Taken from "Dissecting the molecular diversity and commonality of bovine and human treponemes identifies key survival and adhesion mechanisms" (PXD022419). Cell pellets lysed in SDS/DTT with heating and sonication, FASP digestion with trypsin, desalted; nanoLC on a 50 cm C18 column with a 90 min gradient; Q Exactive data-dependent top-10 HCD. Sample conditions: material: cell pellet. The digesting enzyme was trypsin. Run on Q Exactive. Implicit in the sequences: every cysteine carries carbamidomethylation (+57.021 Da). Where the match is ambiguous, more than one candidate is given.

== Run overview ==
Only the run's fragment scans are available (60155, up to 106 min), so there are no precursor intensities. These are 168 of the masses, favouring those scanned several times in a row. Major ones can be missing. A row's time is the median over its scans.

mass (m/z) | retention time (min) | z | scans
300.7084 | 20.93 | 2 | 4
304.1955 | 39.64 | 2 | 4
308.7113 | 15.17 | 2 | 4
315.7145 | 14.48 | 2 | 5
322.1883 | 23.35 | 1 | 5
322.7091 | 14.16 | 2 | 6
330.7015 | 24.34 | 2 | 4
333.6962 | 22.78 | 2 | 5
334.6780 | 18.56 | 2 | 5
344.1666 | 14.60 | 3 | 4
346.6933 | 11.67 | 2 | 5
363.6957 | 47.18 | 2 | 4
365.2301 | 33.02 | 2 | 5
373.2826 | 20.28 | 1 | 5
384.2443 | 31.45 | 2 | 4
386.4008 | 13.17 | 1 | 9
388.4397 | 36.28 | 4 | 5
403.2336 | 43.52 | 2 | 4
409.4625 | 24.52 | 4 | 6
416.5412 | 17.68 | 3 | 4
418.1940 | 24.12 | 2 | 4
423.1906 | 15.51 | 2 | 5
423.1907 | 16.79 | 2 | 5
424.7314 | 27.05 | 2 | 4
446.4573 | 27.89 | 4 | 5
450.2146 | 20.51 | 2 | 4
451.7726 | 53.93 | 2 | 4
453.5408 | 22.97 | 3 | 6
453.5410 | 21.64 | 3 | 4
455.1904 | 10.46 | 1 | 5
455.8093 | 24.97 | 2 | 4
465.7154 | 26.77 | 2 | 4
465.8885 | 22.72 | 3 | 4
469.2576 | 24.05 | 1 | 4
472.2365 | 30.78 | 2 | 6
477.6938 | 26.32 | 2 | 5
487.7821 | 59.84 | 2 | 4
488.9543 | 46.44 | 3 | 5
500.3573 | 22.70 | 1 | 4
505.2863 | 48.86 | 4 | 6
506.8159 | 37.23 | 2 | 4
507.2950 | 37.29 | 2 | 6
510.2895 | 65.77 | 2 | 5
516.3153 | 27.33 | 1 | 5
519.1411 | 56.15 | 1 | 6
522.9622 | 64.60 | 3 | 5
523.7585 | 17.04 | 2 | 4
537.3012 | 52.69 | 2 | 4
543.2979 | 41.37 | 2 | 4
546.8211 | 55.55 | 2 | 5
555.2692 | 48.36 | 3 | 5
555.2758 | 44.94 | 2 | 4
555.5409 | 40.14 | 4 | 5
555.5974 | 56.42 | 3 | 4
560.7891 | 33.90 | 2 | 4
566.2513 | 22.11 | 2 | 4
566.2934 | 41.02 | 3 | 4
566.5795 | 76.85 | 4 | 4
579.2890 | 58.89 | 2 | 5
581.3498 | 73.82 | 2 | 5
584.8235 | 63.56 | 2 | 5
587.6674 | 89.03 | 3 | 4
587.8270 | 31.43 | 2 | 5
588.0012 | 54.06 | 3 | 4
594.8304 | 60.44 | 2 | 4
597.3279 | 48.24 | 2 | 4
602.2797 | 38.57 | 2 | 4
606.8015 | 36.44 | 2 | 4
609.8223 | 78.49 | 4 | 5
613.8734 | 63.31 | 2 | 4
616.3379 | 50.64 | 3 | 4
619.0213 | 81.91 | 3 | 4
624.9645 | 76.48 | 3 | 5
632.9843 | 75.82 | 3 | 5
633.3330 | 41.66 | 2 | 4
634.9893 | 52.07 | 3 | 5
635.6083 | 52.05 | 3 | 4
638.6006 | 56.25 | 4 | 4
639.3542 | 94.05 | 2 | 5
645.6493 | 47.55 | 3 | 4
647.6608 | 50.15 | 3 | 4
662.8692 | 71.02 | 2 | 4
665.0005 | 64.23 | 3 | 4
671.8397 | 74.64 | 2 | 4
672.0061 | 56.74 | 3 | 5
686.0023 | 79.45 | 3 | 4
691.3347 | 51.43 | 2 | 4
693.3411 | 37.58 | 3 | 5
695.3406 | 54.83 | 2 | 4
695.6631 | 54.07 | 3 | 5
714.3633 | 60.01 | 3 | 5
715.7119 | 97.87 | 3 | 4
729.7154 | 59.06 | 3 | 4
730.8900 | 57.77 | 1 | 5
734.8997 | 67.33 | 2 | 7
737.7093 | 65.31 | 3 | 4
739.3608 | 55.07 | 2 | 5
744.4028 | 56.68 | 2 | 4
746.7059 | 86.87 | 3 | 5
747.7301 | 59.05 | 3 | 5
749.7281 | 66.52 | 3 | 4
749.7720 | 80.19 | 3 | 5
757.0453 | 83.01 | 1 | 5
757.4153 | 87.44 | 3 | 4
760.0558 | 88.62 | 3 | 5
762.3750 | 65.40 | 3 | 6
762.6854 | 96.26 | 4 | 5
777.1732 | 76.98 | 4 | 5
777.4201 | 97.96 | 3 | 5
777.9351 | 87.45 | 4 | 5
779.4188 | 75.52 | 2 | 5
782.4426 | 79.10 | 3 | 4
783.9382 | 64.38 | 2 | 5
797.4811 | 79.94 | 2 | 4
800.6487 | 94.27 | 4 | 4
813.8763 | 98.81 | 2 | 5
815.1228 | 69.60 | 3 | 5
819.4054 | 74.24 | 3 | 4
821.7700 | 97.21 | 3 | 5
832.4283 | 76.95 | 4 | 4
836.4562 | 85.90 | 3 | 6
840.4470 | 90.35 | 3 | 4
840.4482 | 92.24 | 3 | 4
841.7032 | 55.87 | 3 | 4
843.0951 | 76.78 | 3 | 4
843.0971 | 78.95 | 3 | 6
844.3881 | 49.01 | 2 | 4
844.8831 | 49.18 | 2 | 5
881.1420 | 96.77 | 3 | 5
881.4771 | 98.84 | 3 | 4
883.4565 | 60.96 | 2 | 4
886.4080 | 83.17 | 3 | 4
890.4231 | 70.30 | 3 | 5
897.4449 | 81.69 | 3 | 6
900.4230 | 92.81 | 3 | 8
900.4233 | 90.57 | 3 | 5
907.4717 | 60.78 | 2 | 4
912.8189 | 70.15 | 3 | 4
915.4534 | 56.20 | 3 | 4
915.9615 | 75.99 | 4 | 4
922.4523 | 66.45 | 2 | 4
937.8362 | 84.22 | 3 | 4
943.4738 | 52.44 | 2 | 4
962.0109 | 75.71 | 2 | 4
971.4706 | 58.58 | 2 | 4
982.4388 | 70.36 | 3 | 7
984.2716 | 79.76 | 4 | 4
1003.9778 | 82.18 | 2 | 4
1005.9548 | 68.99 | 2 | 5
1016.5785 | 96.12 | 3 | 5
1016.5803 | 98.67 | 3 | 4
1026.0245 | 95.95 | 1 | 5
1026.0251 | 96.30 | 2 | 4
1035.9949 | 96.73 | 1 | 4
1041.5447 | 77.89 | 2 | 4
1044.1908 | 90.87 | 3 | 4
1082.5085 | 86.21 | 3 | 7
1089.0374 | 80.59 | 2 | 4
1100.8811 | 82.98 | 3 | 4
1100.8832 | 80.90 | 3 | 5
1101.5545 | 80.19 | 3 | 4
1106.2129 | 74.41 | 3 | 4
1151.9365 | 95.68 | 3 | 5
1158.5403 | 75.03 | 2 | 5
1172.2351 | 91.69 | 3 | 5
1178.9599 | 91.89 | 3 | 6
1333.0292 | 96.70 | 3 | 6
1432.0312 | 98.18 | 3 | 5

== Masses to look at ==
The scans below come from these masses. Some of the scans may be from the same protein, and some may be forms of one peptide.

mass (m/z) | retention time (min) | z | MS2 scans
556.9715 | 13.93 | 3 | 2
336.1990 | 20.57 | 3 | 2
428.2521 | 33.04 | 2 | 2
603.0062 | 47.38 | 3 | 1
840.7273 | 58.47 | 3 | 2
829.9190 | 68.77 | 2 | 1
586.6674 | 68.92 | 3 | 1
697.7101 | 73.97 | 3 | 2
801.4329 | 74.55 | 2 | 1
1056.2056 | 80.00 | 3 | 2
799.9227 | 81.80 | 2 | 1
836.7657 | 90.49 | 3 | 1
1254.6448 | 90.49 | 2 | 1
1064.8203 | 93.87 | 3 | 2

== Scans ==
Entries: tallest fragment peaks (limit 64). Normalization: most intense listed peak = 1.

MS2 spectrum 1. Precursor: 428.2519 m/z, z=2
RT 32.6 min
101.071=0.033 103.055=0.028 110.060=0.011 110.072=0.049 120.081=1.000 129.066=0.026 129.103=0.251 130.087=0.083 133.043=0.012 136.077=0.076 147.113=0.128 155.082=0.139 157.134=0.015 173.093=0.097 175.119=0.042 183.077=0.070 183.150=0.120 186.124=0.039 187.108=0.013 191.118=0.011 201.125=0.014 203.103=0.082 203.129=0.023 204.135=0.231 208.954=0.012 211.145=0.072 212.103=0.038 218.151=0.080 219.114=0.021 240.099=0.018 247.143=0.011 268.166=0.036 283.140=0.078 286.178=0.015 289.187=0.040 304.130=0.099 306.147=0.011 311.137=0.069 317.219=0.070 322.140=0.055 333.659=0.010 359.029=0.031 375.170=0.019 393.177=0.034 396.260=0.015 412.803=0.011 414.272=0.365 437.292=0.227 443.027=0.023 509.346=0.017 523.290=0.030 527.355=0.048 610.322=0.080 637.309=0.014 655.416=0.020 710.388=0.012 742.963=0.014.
Assignments:
| m/z | ion |
|---|---|
| 147.113 | y1 +K |
| 204.135 | y2 +G |
| 317.219 | y3 +L |
| 414.272 | y4 +P |
| 527.355 | y5 +L |
| 655.416 | y7 +GA |
| 129.103 | y1-H2O |
| 130.087 | y1-NH3 |
| 186.124 | y2-H2O |
| 187.108 | y2-NH3 |
| 396.260 | y4-H2O |
| 183.077 | b2-H2O |
| 240.099 | b3-H2O |
| 311.137 | b4-H2O |
| 173.093 | a2 |
| 268.166 | int(PLG) |
Rank 1: EAGALPLGK
Conf.: 99%
Other possibilities: none found
From: Carbohydrate ABC transporter substrate-binding protein (FUT82_11710, A0AAE6M941, Treponema phagedenis)

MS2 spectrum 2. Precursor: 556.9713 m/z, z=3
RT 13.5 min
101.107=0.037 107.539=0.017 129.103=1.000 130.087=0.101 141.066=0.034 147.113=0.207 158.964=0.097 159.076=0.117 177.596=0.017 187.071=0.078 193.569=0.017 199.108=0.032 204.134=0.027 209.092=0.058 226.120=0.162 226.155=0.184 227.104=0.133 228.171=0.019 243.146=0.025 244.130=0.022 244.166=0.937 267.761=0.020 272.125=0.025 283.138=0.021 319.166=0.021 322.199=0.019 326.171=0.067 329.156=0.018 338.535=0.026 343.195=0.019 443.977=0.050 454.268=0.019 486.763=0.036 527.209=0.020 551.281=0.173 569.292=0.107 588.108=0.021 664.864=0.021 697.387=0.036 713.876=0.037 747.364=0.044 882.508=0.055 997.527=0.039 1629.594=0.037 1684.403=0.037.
Assignments: no ion series assigned
Rank 1: unknown

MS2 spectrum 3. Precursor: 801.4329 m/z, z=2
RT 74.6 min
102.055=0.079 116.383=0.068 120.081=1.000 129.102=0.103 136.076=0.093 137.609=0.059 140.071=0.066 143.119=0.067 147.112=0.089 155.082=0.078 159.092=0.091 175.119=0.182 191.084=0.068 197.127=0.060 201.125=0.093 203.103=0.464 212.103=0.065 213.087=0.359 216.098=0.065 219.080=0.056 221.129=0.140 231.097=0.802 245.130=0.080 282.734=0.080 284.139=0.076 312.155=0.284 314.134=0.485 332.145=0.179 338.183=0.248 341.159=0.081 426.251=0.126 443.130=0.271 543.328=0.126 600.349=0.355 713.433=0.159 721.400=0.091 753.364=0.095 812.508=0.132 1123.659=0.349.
Assignments:
| m/z | ion |
|---|---|
| 147.112 | y1 +K |
| 543.328 | y4 +PWL |
| 600.349 | y5 +G |
| 713.433 | y6 +I |
| 812.508 | y7 +V |
| 1123.659 | y10 +PDV |
| 231.097 | b2 +TE |
| 332.145 | b3 +T |
| 129.102 | y1-H2O |
| 213.087 | b2-H2O |
| 314.134 | b3-H2O |
| 203.103 | a2 |
| 155.082 | int(GP) |
| 245.130 | int(FP) |
| 284.139 | int(PW) |
| 312.155 | int(PDV) |
| 341.159 | int(GPW) |
| 102.055 | imm(E) |
| 120.081 | imm(F) |
| 159.092 | imm(W) |
Rank 1: TETFPDVVIGPWLK
Conf.: 99%
Other possibilities: none found
From: Carbohydrate ABC transporter substrate-binding protein (FUT82_11710, A0AAE6M941, Treponema phagedenis)

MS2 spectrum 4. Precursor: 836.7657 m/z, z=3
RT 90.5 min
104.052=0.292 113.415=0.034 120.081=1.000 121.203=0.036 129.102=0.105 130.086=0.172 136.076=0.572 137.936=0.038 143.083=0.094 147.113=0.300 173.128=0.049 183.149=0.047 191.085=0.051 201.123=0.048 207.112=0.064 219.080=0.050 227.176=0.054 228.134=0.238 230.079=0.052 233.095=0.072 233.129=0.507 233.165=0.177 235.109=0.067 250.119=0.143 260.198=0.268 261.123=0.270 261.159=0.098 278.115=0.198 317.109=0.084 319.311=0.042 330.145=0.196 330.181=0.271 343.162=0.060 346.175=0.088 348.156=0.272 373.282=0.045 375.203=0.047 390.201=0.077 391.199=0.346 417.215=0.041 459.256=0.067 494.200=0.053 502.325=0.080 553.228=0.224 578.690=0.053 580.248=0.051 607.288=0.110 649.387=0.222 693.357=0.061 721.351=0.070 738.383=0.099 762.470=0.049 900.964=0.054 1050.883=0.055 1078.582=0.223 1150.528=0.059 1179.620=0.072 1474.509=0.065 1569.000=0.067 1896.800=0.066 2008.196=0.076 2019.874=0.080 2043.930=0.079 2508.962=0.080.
Assignments:
| m/z | ion |
|---|---|
| 147.113 | y1 +K |
| 260.198 | y2 +L |
| 373.282 | y3 +I |
| 502.325 | y4 +E |
| 649.387 | y5 +F |
| 762.470 | y6 +I |
| 1078.582 | y9 +SND |
| 1179.620 | y10 +T |
| 201.123 | b2 +LS |
| 738.383 | b6 |
| 129.102 | y1-H2O |
| 130.086 | y1-NH3 |
| 330.181 | b3-H2O |
| 721.351 | b6-NH3 |
| 173.128 | a2 |
| 191.085 | int(SM-CO) |
| 207.112 | int(SF-CO) |
| 219.080 | int(SM) |
| 227.176 | int(IL) |
| 228.134 | int(IN) |
| 230.079 | int(ND) |
| 233.095 | int(MT) |
| 233.129 | int(PY-CO) |
| 233.165 | int(FI-CO) |
| 235.109 | int(SF) |
| 250.119 | int(NY-CO) |
| 261.123 | int(PY) |
| 261.159 | int(FI) |
| 278.115 | int(NY) |
| 317.109 | int(SND) |
| 330.145 | int(PYS-H2O) |
| 343.162 | int(NDI) |
| 348.156 | int(PYS) |
| 375.203 | int(FIN) |
| 390.201 | int(IFE) |
| 391.199 | int(INY) |
| 580.248 | int(PYSMT) |
| 104.052 | imm(M) |
| 120.081 | imm(F) |
| 136.076 | imm(Y) |
Rank 1: LSFINYIPYSMTSNDIFEILK
Conf.: 99%
Other possibilities: none found
From: Alcohol dehydrogenase, iron-dependent (FUT82_01120, A0A0B7GWS6, Treponema phagedenis)

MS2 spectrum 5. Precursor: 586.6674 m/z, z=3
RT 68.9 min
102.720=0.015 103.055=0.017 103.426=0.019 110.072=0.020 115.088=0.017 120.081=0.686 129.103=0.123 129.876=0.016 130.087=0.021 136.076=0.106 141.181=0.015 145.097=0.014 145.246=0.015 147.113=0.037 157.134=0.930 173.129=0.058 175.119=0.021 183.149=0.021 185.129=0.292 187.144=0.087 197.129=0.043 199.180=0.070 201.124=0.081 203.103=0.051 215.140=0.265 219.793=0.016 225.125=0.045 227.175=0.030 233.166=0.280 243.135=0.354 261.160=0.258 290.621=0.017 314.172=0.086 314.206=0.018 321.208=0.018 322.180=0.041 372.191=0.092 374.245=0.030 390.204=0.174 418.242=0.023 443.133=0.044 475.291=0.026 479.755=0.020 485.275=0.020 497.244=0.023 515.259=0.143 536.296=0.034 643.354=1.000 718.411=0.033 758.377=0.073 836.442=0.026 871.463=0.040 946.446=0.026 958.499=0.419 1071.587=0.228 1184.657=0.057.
Assignments:
| m/z | ion |
|---|---|
| 147.113 | y1 +K |
| 418.242 | y3 +RD |
| 643.354 | y5 +PQ |
| 322.180 | y5^2 |
| 758.377 | y6 +D |
| 871.463 | y7 +L |
| 958.499 | y8 +S |
| 479.755 | y8^2 |
| 1071.587 | y9 +I |
| 536.296 | y9^2 |
| 1184.657 | y10 +L |
| 185.129 | b2 +AI |
| 314.172 | b3 +E |
| 129.103 | y1-H2O |
| 130.087 | y1-NH3 |
| 157.134 | a2 |
| 173.129 | int(IS-CO) |
| 199.180 | int(LI-CO) |
| 201.124 | int(IS) |
| 215.140 | int(IE-CO) |
| 225.125 | int(IE-H2O) |
| 227.175 | int(LI) |
| 233.166 | int(LF-CO) |
| 243.135 | int(IE) |
| 261.160 | int(LF) |
| 314.206 | int(LIS) |
| 372.191 | int(ELF-H2O) |
| 374.245 | int(LFL) |
| 390.204 | int(ELF) |
| 497.244 | int(DPQR) |
| 120.081 | imm(F) |
Rank 1: AIELFLISLDPQRDK
Conf.: 99%
Other possibilities: none found
From: Alcohol dehydrogenase, iron-dependent (FUT82_01120, A0A0B7GWS6, Treponema phagedenis)

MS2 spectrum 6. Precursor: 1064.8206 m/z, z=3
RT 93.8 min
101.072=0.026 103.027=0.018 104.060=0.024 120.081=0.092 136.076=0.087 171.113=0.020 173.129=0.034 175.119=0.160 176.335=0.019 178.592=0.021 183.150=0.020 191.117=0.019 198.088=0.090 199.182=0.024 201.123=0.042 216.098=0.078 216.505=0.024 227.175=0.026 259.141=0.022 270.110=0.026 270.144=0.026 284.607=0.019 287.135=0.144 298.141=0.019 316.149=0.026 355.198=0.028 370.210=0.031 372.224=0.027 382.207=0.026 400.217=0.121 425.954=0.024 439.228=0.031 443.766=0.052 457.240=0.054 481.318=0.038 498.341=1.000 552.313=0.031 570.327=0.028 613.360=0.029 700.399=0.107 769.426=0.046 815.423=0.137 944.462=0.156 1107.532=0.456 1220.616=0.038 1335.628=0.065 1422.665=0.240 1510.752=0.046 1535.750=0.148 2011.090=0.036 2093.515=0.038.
Assignments: no ion series assigned
Rank 1: no peptide assigned

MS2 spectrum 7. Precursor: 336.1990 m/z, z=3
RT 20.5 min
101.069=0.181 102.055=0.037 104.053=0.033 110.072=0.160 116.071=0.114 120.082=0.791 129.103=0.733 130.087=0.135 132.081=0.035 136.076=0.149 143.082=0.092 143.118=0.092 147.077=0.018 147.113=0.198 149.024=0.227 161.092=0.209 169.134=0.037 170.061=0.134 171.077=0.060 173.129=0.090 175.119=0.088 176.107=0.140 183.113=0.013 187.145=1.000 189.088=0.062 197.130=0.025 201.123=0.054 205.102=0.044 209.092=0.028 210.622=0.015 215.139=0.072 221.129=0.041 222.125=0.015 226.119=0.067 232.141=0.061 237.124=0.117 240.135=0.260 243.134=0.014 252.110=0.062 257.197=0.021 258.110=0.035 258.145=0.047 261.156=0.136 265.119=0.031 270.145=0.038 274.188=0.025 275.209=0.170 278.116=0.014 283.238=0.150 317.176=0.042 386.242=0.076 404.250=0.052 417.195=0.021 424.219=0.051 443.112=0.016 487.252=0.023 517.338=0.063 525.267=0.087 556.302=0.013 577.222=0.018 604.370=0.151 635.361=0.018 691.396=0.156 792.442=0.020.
Assignments:
| m/z | ion |
|---|---|
| 147.113 | y1 +K |
| 275.209 | y2 +K |
| 404.250 | y3 +E |
| 517.338 | y4 +L |
| 604.370 | y5 +S |
| 691.396 | y6 +S |
| 792.442 | y7 +T |
| 215.139 | b2 +TI |
| 129.103 | y1-H2O |
| 130.087 | y1-NH3 |
| 257.197 | y2-H2O |
| 386.242 | y3-H2O |
| 197.130 | b2-H2O |
| 187.145 | a2 |
| 102.055 | imm(E) |
Rank 1: TITSSLEKK
Conf.: 99%
Other possibilities: none found
From: Alcohol dehydrogenase, iron-dependent (FUT82_01120, A0A0B7GWS6, Treponema phagedenis)

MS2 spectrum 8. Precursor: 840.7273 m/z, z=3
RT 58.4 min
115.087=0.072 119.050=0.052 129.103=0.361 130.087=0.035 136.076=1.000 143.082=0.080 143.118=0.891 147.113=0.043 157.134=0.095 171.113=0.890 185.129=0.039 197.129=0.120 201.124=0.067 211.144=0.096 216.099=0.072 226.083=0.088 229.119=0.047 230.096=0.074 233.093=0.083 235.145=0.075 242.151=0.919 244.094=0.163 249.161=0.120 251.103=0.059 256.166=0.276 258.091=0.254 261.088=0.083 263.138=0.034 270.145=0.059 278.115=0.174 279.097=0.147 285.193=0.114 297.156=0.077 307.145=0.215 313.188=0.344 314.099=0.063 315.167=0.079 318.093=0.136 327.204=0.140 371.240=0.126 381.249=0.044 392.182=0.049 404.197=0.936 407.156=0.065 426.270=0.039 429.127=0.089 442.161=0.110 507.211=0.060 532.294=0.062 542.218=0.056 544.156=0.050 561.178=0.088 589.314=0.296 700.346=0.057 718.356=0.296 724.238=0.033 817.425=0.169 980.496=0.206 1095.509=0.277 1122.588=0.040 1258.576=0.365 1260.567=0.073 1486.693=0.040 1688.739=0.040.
Assignments:
| m/z | ion |
|---|---|
| 147.113 | y1 +K |
| 307.145 | y2 +C |
| 404.197 | y3 +P |
| 532.294 | y4 +K |
| 589.314 | y5 +G |
| 718.356 | y6 +E |
| 817.425 | y7 +V |
| 980.496 | y8 +Y |
| 1095.509 | y9 +D |
| 1258.576 | y10 +Y |
| 1486.693 | y12 +DI |
| 1688.739 | y14 +SD |
| 171.113 | b2 +AV |
| 242.151 | b3 +A |
| 313.188 | b4 +A |
| 426.270 | b5 +L |
| 129.103 | y1-H2O |
| 130.087 | y1-NH3 |
| 700.346 | y6-H2O |
| 143.118 | a2 |
| 285.193 | a4 |
| 115.087 | int(AA-CO) |
| 143.082 | int(AA) |
| 157.134 | int(AL-CO) |
| 185.129 | int(AL) |
| 201.124 | int(DI-CO) |
| 216.099 | int(NE-CO) |
| 226.083 | int(NE-H2O) |
| 229.119 | int(DI) |
| 230.096 | int(PC-CO) |
| 235.145 | int(YV-CO) |
| 244.094 | int(NE) |
| 251.103 | int(YD-CO) |
| 256.166 | int(AAL) |
| 258.091 | int(PC) |
| 263.138 | int(YV) |
| 278.115 | int(YN) |
| 279.097 | int(YD) |
| 297.156 | int(EGK-H2O) |
| 315.167 | int(EGK) |
| 318.093 | int(SDD) |
| 392.182 | int(DIY) |
| 407.156 | int(YNE) |
| 442.161 | int(YDY) |
| 507.211 | int(DDIY) |
| 136.076 | imm(Y) |
Rank 1: AVAALYNESDDIYDYVEGKPCK
Conf.: 99%
Other possibilities: none found
From: Alcohol dehydrogenase, iron-dependent (FUT82_01120, A0A0B7GWS6, Treponema phagedenis)

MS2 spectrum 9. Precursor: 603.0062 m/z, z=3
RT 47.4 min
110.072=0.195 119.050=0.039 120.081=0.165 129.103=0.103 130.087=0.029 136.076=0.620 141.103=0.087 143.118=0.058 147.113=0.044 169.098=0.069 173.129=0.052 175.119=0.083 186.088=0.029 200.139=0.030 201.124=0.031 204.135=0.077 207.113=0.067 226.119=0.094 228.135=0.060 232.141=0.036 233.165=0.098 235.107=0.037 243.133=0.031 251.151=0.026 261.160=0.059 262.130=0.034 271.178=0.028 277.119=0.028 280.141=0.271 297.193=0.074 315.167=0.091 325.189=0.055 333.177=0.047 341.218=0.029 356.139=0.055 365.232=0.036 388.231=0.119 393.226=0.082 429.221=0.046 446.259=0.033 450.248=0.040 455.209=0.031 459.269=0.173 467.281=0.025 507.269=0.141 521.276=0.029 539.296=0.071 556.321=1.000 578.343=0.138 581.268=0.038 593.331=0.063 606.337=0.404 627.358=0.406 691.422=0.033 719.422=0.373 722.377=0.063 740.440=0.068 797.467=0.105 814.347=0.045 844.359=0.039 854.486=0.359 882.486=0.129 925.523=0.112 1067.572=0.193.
Assignments:
| m/z | ion |
|---|---|
| 175.119 | y1 +R |
| 232.141 | y2 +G |
| 388.231 | y4 +GV |
| 459.269 | y5 +A |
| 556.321 | y6 +P |
| 627.358 | y7 +A |
| 740.440 | y8 +I |
| 797.467 | y9 +G |
| 854.486 | y10 +G |
| 925.523 | y11 +A |
| 280.141 | b3 +AAH |
| 393.226 | b4 +I |
| 450.248 | b5 +G |
| 507.269 | b6 +G |
| 606.337 | b7 +V |
| 719.422 | b8 +I |
| 882.486 | b9 +Y |
| 1067.572 | b12 +AGG |
| 539.296 | y6-NH3 |
| 262.130 | b3-H2O |
| 365.232 | a4 |
| 578.343 | a7 |
| 691.422 | a8 |
| 141.103 | int(AP-CO) |
| 169.098 | int(AP) |
| 186.088 | int(AGG) |
| 207.113 | int(YA-CO) |
| 226.119 | int(PAG) |
| 228.135 | int(IGG) |
| 235.107 | int(YA) |
| 251.151 | int(HI) |
| 325.189 | int(PAGV) |
| 110.072 | imm(H) |
| 136.076 | imm(Y) |
Rank 1: AAHIGGVIYAGGIAPAGVGR
Conf.: 99%
Other possibilities: none found
From: Alcohol dehydrogenase, iron-dependent (FUT82_01120, A0A0B7GWS6, Treponema phagedenis)
Probably mixed in: MSHVSTGGGASLEFLEGK (3+, m/z 602.96): y1 147.113, y2 204.135, y3 333.177, b3 356.139, y4 446.259, b4 455.209, y5 593.331, y6 722.377

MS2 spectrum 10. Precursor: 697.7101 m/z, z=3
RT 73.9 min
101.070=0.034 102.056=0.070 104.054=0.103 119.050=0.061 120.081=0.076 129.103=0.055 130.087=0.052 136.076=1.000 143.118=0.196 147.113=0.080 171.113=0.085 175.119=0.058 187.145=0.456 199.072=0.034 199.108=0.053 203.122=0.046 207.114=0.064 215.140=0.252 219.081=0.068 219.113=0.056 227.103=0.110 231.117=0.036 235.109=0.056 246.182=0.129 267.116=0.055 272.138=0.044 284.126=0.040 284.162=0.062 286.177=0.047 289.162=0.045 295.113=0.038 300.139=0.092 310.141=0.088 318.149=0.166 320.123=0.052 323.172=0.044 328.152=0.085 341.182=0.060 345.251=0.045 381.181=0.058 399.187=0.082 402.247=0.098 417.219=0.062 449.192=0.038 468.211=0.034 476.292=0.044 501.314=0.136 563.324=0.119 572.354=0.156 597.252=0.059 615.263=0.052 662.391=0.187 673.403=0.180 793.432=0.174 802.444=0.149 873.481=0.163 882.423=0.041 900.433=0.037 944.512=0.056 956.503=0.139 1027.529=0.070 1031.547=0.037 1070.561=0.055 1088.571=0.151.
Assignments:
| m/z | ion |
|---|---|
| 175.119 | y1 +R |
| 289.162 | y2 +N |
| 402.247 | y3 +I |
| 501.314 | y4 +V |
| 572.354 | y5 +A |
| 673.403 | y6 +T |
| 802.444 | y7 +E |
| 873.481 | y8 +A |
| 944.512 | y9 +A |
| 1031.547 | y10 +S |
| 1088.571 | y11 +G |
| 171.113 | b2 +GI |
| 272.138 | y2-NH3 |
| 1070.561 | y11-H2O |
| 341.182 | b4-H2O |
| 143.118 | a2 |
| 320.123 | int(FDG) |
| 102.056 | imm(E) |
| 120.081 | imm(F) |
Rank 1: GISTLVFDGIGSAAETAVINR
Conf.: 99%
Other possibilities: none found
From: Alcohol dehydrogenase, iron-dependent (FUT82_01120, A0A0B7GWS6, Treponema phagedenis)
Probably mixed in: TLAPETASEYAYMVSMVVK (3+, m/z 697.35): y1 147.113, b2 215.140, y2 246.182, b3 286.177, y3 345.251, y4 476.292, y5 563.324, y6 662.391, y7 793.432, b9 900.433, y8 956.503, y9 1027.529

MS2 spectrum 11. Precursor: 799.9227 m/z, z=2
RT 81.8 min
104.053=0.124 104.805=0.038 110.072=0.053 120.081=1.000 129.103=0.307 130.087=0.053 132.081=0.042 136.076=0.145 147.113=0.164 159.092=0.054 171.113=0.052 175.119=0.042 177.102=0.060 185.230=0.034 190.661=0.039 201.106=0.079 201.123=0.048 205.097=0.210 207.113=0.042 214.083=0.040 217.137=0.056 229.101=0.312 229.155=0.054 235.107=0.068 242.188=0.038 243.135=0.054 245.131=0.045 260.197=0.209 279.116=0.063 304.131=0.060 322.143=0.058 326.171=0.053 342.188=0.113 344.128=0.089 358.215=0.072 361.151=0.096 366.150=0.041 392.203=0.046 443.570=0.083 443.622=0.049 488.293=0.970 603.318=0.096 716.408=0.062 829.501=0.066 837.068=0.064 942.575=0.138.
Assignments:
| m/z | ion |
|---|---|
| 147.113 | y1 +K |
| 260.197 | y2 +L |
| 488.293 | y4 +PM |
| 603.318 | y5 +D |
| 716.408 | y6 +I |
| 829.501 | y7 +I |
| 942.575 | y8 +L |
| 205.097 | b2 +FG |
| 129.103 | y1-H2O |
| 130.087 | y1-NH3 |
| 242.188 | y2-H2O |
| 361.151 | b4-H2O |
| 177.102 | a2 |
| 201.106 | int(PM-CO) |
| 207.113 | int(SF-CO) |
| 217.137 | int(ML-CO) |
| 229.101 | int(PM) |
| 235.107 | int(SF) |
| 245.131 | int(ML) |
| 279.116 | int(FM) |
| 304.131 | int(SSF-H2O) |
| 322.143 | int(SSF) |
| 326.171 | int(IDP) |
| 342.188 | int(PML) |
| 344.128 | int(DPM) |
| 358.215 | int(MLI) |
| 366.150 | int(SFM) |
| 392.203 | int(FML) |
| 104.053 | imm(M) |
| 120.081 | imm(F) |
Rank 1: FGSSFMLIIDPMLK
Conf.: 99%
Other possibilities: none found
From: Alcohol dehydrogenase, iron-dependent (FUT82_01120, A0A0B7GWS6, Treponema phagedenis)

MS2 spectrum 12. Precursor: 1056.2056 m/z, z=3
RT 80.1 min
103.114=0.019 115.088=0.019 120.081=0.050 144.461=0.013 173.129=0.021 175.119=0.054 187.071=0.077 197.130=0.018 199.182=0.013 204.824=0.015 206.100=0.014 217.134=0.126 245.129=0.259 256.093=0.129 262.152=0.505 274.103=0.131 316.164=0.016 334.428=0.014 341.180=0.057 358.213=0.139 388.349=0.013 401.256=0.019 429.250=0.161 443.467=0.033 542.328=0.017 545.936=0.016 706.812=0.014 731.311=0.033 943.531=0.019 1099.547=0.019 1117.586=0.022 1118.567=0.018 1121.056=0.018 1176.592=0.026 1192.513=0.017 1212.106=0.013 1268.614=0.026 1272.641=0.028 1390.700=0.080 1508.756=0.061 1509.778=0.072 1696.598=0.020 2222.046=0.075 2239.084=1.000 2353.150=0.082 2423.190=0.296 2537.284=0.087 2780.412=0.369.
Assignments:
| m/z | ion |
|---|---|
| 175.119 | y1 +R |
| 262.152 | y2 +S |
| 943.531 | y9 |
| 2239.084 | y20 |
| 1176.592 | y21^2 +I |
| 2423.190 | y22 +A |
| 1212.106 | y22^2 |
| 2780.412 | y25 +PFI |
| 1390.700 | y25^2 |
| 187.071 | b2 +AD |
| 274.103 | b3 +S |
| 2222.046 | y20-NH3 |
| 256.093 | b3-H2O |
| 197.130 | int(PV) |
| 217.134 | int(PF-CO) |
| 245.129 | int(PF) |
| 358.213 | int(LPF) |
| 429.250 | int(PFIA) |
| 731.311 | int(PTTCRD) |
| 120.081 | imm(F) |
Rank 1: ADSLPFIAIPTTCRDPFSFSGLSPVLDSR
Conf.: 90%
Other possibilities: none found
From: Alcohol dehydrogenase, iron-dependent (FUT82_01120, A0A0B7GWS6, Treponema phagedenis)

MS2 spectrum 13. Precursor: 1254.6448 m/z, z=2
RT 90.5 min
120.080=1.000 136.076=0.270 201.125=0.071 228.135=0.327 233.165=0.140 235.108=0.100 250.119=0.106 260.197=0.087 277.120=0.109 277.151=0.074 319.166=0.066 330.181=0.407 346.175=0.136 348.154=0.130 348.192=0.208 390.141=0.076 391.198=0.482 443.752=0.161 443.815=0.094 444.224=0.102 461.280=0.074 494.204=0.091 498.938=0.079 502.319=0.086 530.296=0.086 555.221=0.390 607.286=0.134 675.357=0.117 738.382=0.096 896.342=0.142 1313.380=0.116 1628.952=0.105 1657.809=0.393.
The same neutral mass as scan 4, in a different charge state and at about the same time. The peaks in common include scan 4's b2, b6, y2 and y4.
Assignments:
| m/z | ion |
|---|---|
| 260.197 | y2 +LK |
| 502.319 | y4 +EI |
| 1657.809 | y14 |
| 201.125 | b2 +LS |
| 348.192 | b3 +F |
| 461.280 | b4 +I |
| 738.382 | b6 +NY |
| 330.181 | b3-H2O |
| 228.135 | int(IN) |
| 235.108 | int(SF) |
| 277.120 | int(FE) |
| 348.154 | int(PYS) |
| 391.198 | int(INY) |
| 120.080 | imm(F) |
| 136.076 | imm(Y) |
Rank 1: LSFINYIPYSMTSNDIFEILK
Conf.: 90%
Other possibilities: none found
From: Alcohol dehydrogenase, iron-dependent (FUT82_01120, A0A0B7GWS6, Treponema phagedenis)

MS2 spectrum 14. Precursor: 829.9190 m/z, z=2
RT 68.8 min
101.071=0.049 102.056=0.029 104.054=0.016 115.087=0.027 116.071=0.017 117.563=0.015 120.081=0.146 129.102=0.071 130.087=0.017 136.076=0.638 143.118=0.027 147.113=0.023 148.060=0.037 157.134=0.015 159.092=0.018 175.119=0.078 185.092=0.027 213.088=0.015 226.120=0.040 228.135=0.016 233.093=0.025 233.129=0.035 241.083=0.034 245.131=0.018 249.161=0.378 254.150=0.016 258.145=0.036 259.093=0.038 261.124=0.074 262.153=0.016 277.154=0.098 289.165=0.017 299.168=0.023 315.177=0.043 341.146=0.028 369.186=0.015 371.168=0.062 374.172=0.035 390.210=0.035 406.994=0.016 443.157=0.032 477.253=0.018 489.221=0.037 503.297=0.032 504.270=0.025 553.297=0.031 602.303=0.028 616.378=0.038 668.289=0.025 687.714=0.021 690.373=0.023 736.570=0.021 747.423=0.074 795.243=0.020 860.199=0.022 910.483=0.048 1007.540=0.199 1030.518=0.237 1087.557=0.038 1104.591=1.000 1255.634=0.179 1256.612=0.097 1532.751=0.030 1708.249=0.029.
Assignments:
| m/z | ion |
|---|---|
| 175.119 | y1 +R |
| 289.165 | y3 +GG |
| 390.210 | y4 +T |
| 503.297 | y5 +I |
| 616.378 | y6 +L |
| 747.423 | y7 +M |
| 910.483 | y8 +Y |
| 1007.540 | y9 +P |
| 504.270 | y9^2 |
| 1104.591 | y10 +P |
| 277.154 | b2 +YL |
| 1087.557 | y10-NH3 |
| 249.161 | a2 |
| 185.092 | int(DP-CO) |
| 213.088 | int(DP) |
| 233.129 | int(PY-CO) |
| 245.131 | int(ML) |
| 261.124 | int(PY) |
| 489.221 | int(PPYM) |
| 602.303 | int(PPYML) |
| 104.054 | imm(M) |
| 136.076 | imm(Y) |
Rank 1: YLYDPPYMLITGGR
Conf.: 99%
Other possibilities: none found
From: Carbohydrate ABC transporter substrate-binding protein (FUT82_11710, A0AAE6M941, Treponema phagedenis)
Probably mixed in: SGIFPQPQDMVVWR (2+, m/z 830.42): b3 258.145, y5 690.373, y8 1030.518, y10 1255.634

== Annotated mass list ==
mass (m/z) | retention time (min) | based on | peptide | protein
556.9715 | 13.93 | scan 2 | unknown | -
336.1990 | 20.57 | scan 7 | TITSSLEKK | Alcohol dehydrogenase, iron-dependent (A0A0B7GWS6)
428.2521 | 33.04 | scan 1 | EAGALPLGK | Carbohydrate ABC transporter substrate-binding protein (A0AAE6M941)
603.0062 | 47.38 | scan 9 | AAHIGGVIYAGGIAPAGVGR | Alcohol dehydrogenase, iron-dependent (A0A0B7GWS6)
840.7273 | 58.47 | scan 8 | AVAALYNESDDIYDYVEGKPCK | Alcohol dehydrogenase, iron-dependent (A0A0B7GWS6)
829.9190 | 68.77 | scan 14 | YLYDPPYMLITGGR | Carbohydrate ABC transporter substrate-binding protein (A0AAE6M941)
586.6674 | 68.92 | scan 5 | AIELFLISLDPQRDK | Alcohol dehydrogenase, iron-dependent (A0A0B7GWS6)
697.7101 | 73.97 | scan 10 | GISTLVFDGIGSAAETAVINR | Alcohol dehydrogenase, iron-dependent (A0A0B7GWS6)
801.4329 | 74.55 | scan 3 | TETFPDVVIGPWLK | Carbohydrate ABC transporter substrate-binding protein (A0AAE6M941)
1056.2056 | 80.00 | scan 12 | ADSLPFIAIPTTCRDPFSFSGLSPVLDSR | Alcohol dehydrogenase, iron-dependent (A0A0B7GWS6)
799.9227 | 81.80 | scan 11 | FGSSFMLIIDPMLK | Alcohol dehydrogenase, iron-dependent (A0A0B7GWS6)
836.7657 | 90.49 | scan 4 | LSFINYIPYSMTSNDIFEILK | Alcohol dehydrogenase, iron-dependent (A0A0B7GWS6)
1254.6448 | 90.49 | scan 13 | LSFINYIPYSMTSNDIFEILK | Alcohol dehydrogenase, iron-dependent (A0A0B7GWS6)
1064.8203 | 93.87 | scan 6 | unknown | -

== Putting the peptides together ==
- Scans 1, 3 and 14: 3 peptides of Carbohydrate ABC transporter substrate-binding protein (FUT82_11710, A0AAE6M941, Treponema phagedenis). These scans cover residues 69-82, 236-249 and 391-399 of its 420 residues.
- Scans 4, 5, 7, 8, 9, 10, 11, 12 and 13: 8 peptides of Alcohol dehydrogenase, iron-dependent (FUT82_01120, A0A0B7GWS6, Treponema phagedenis). These scans cover residues 29-42, 49-78, 85-155, 218-232 and 359-379 of its 382 residues.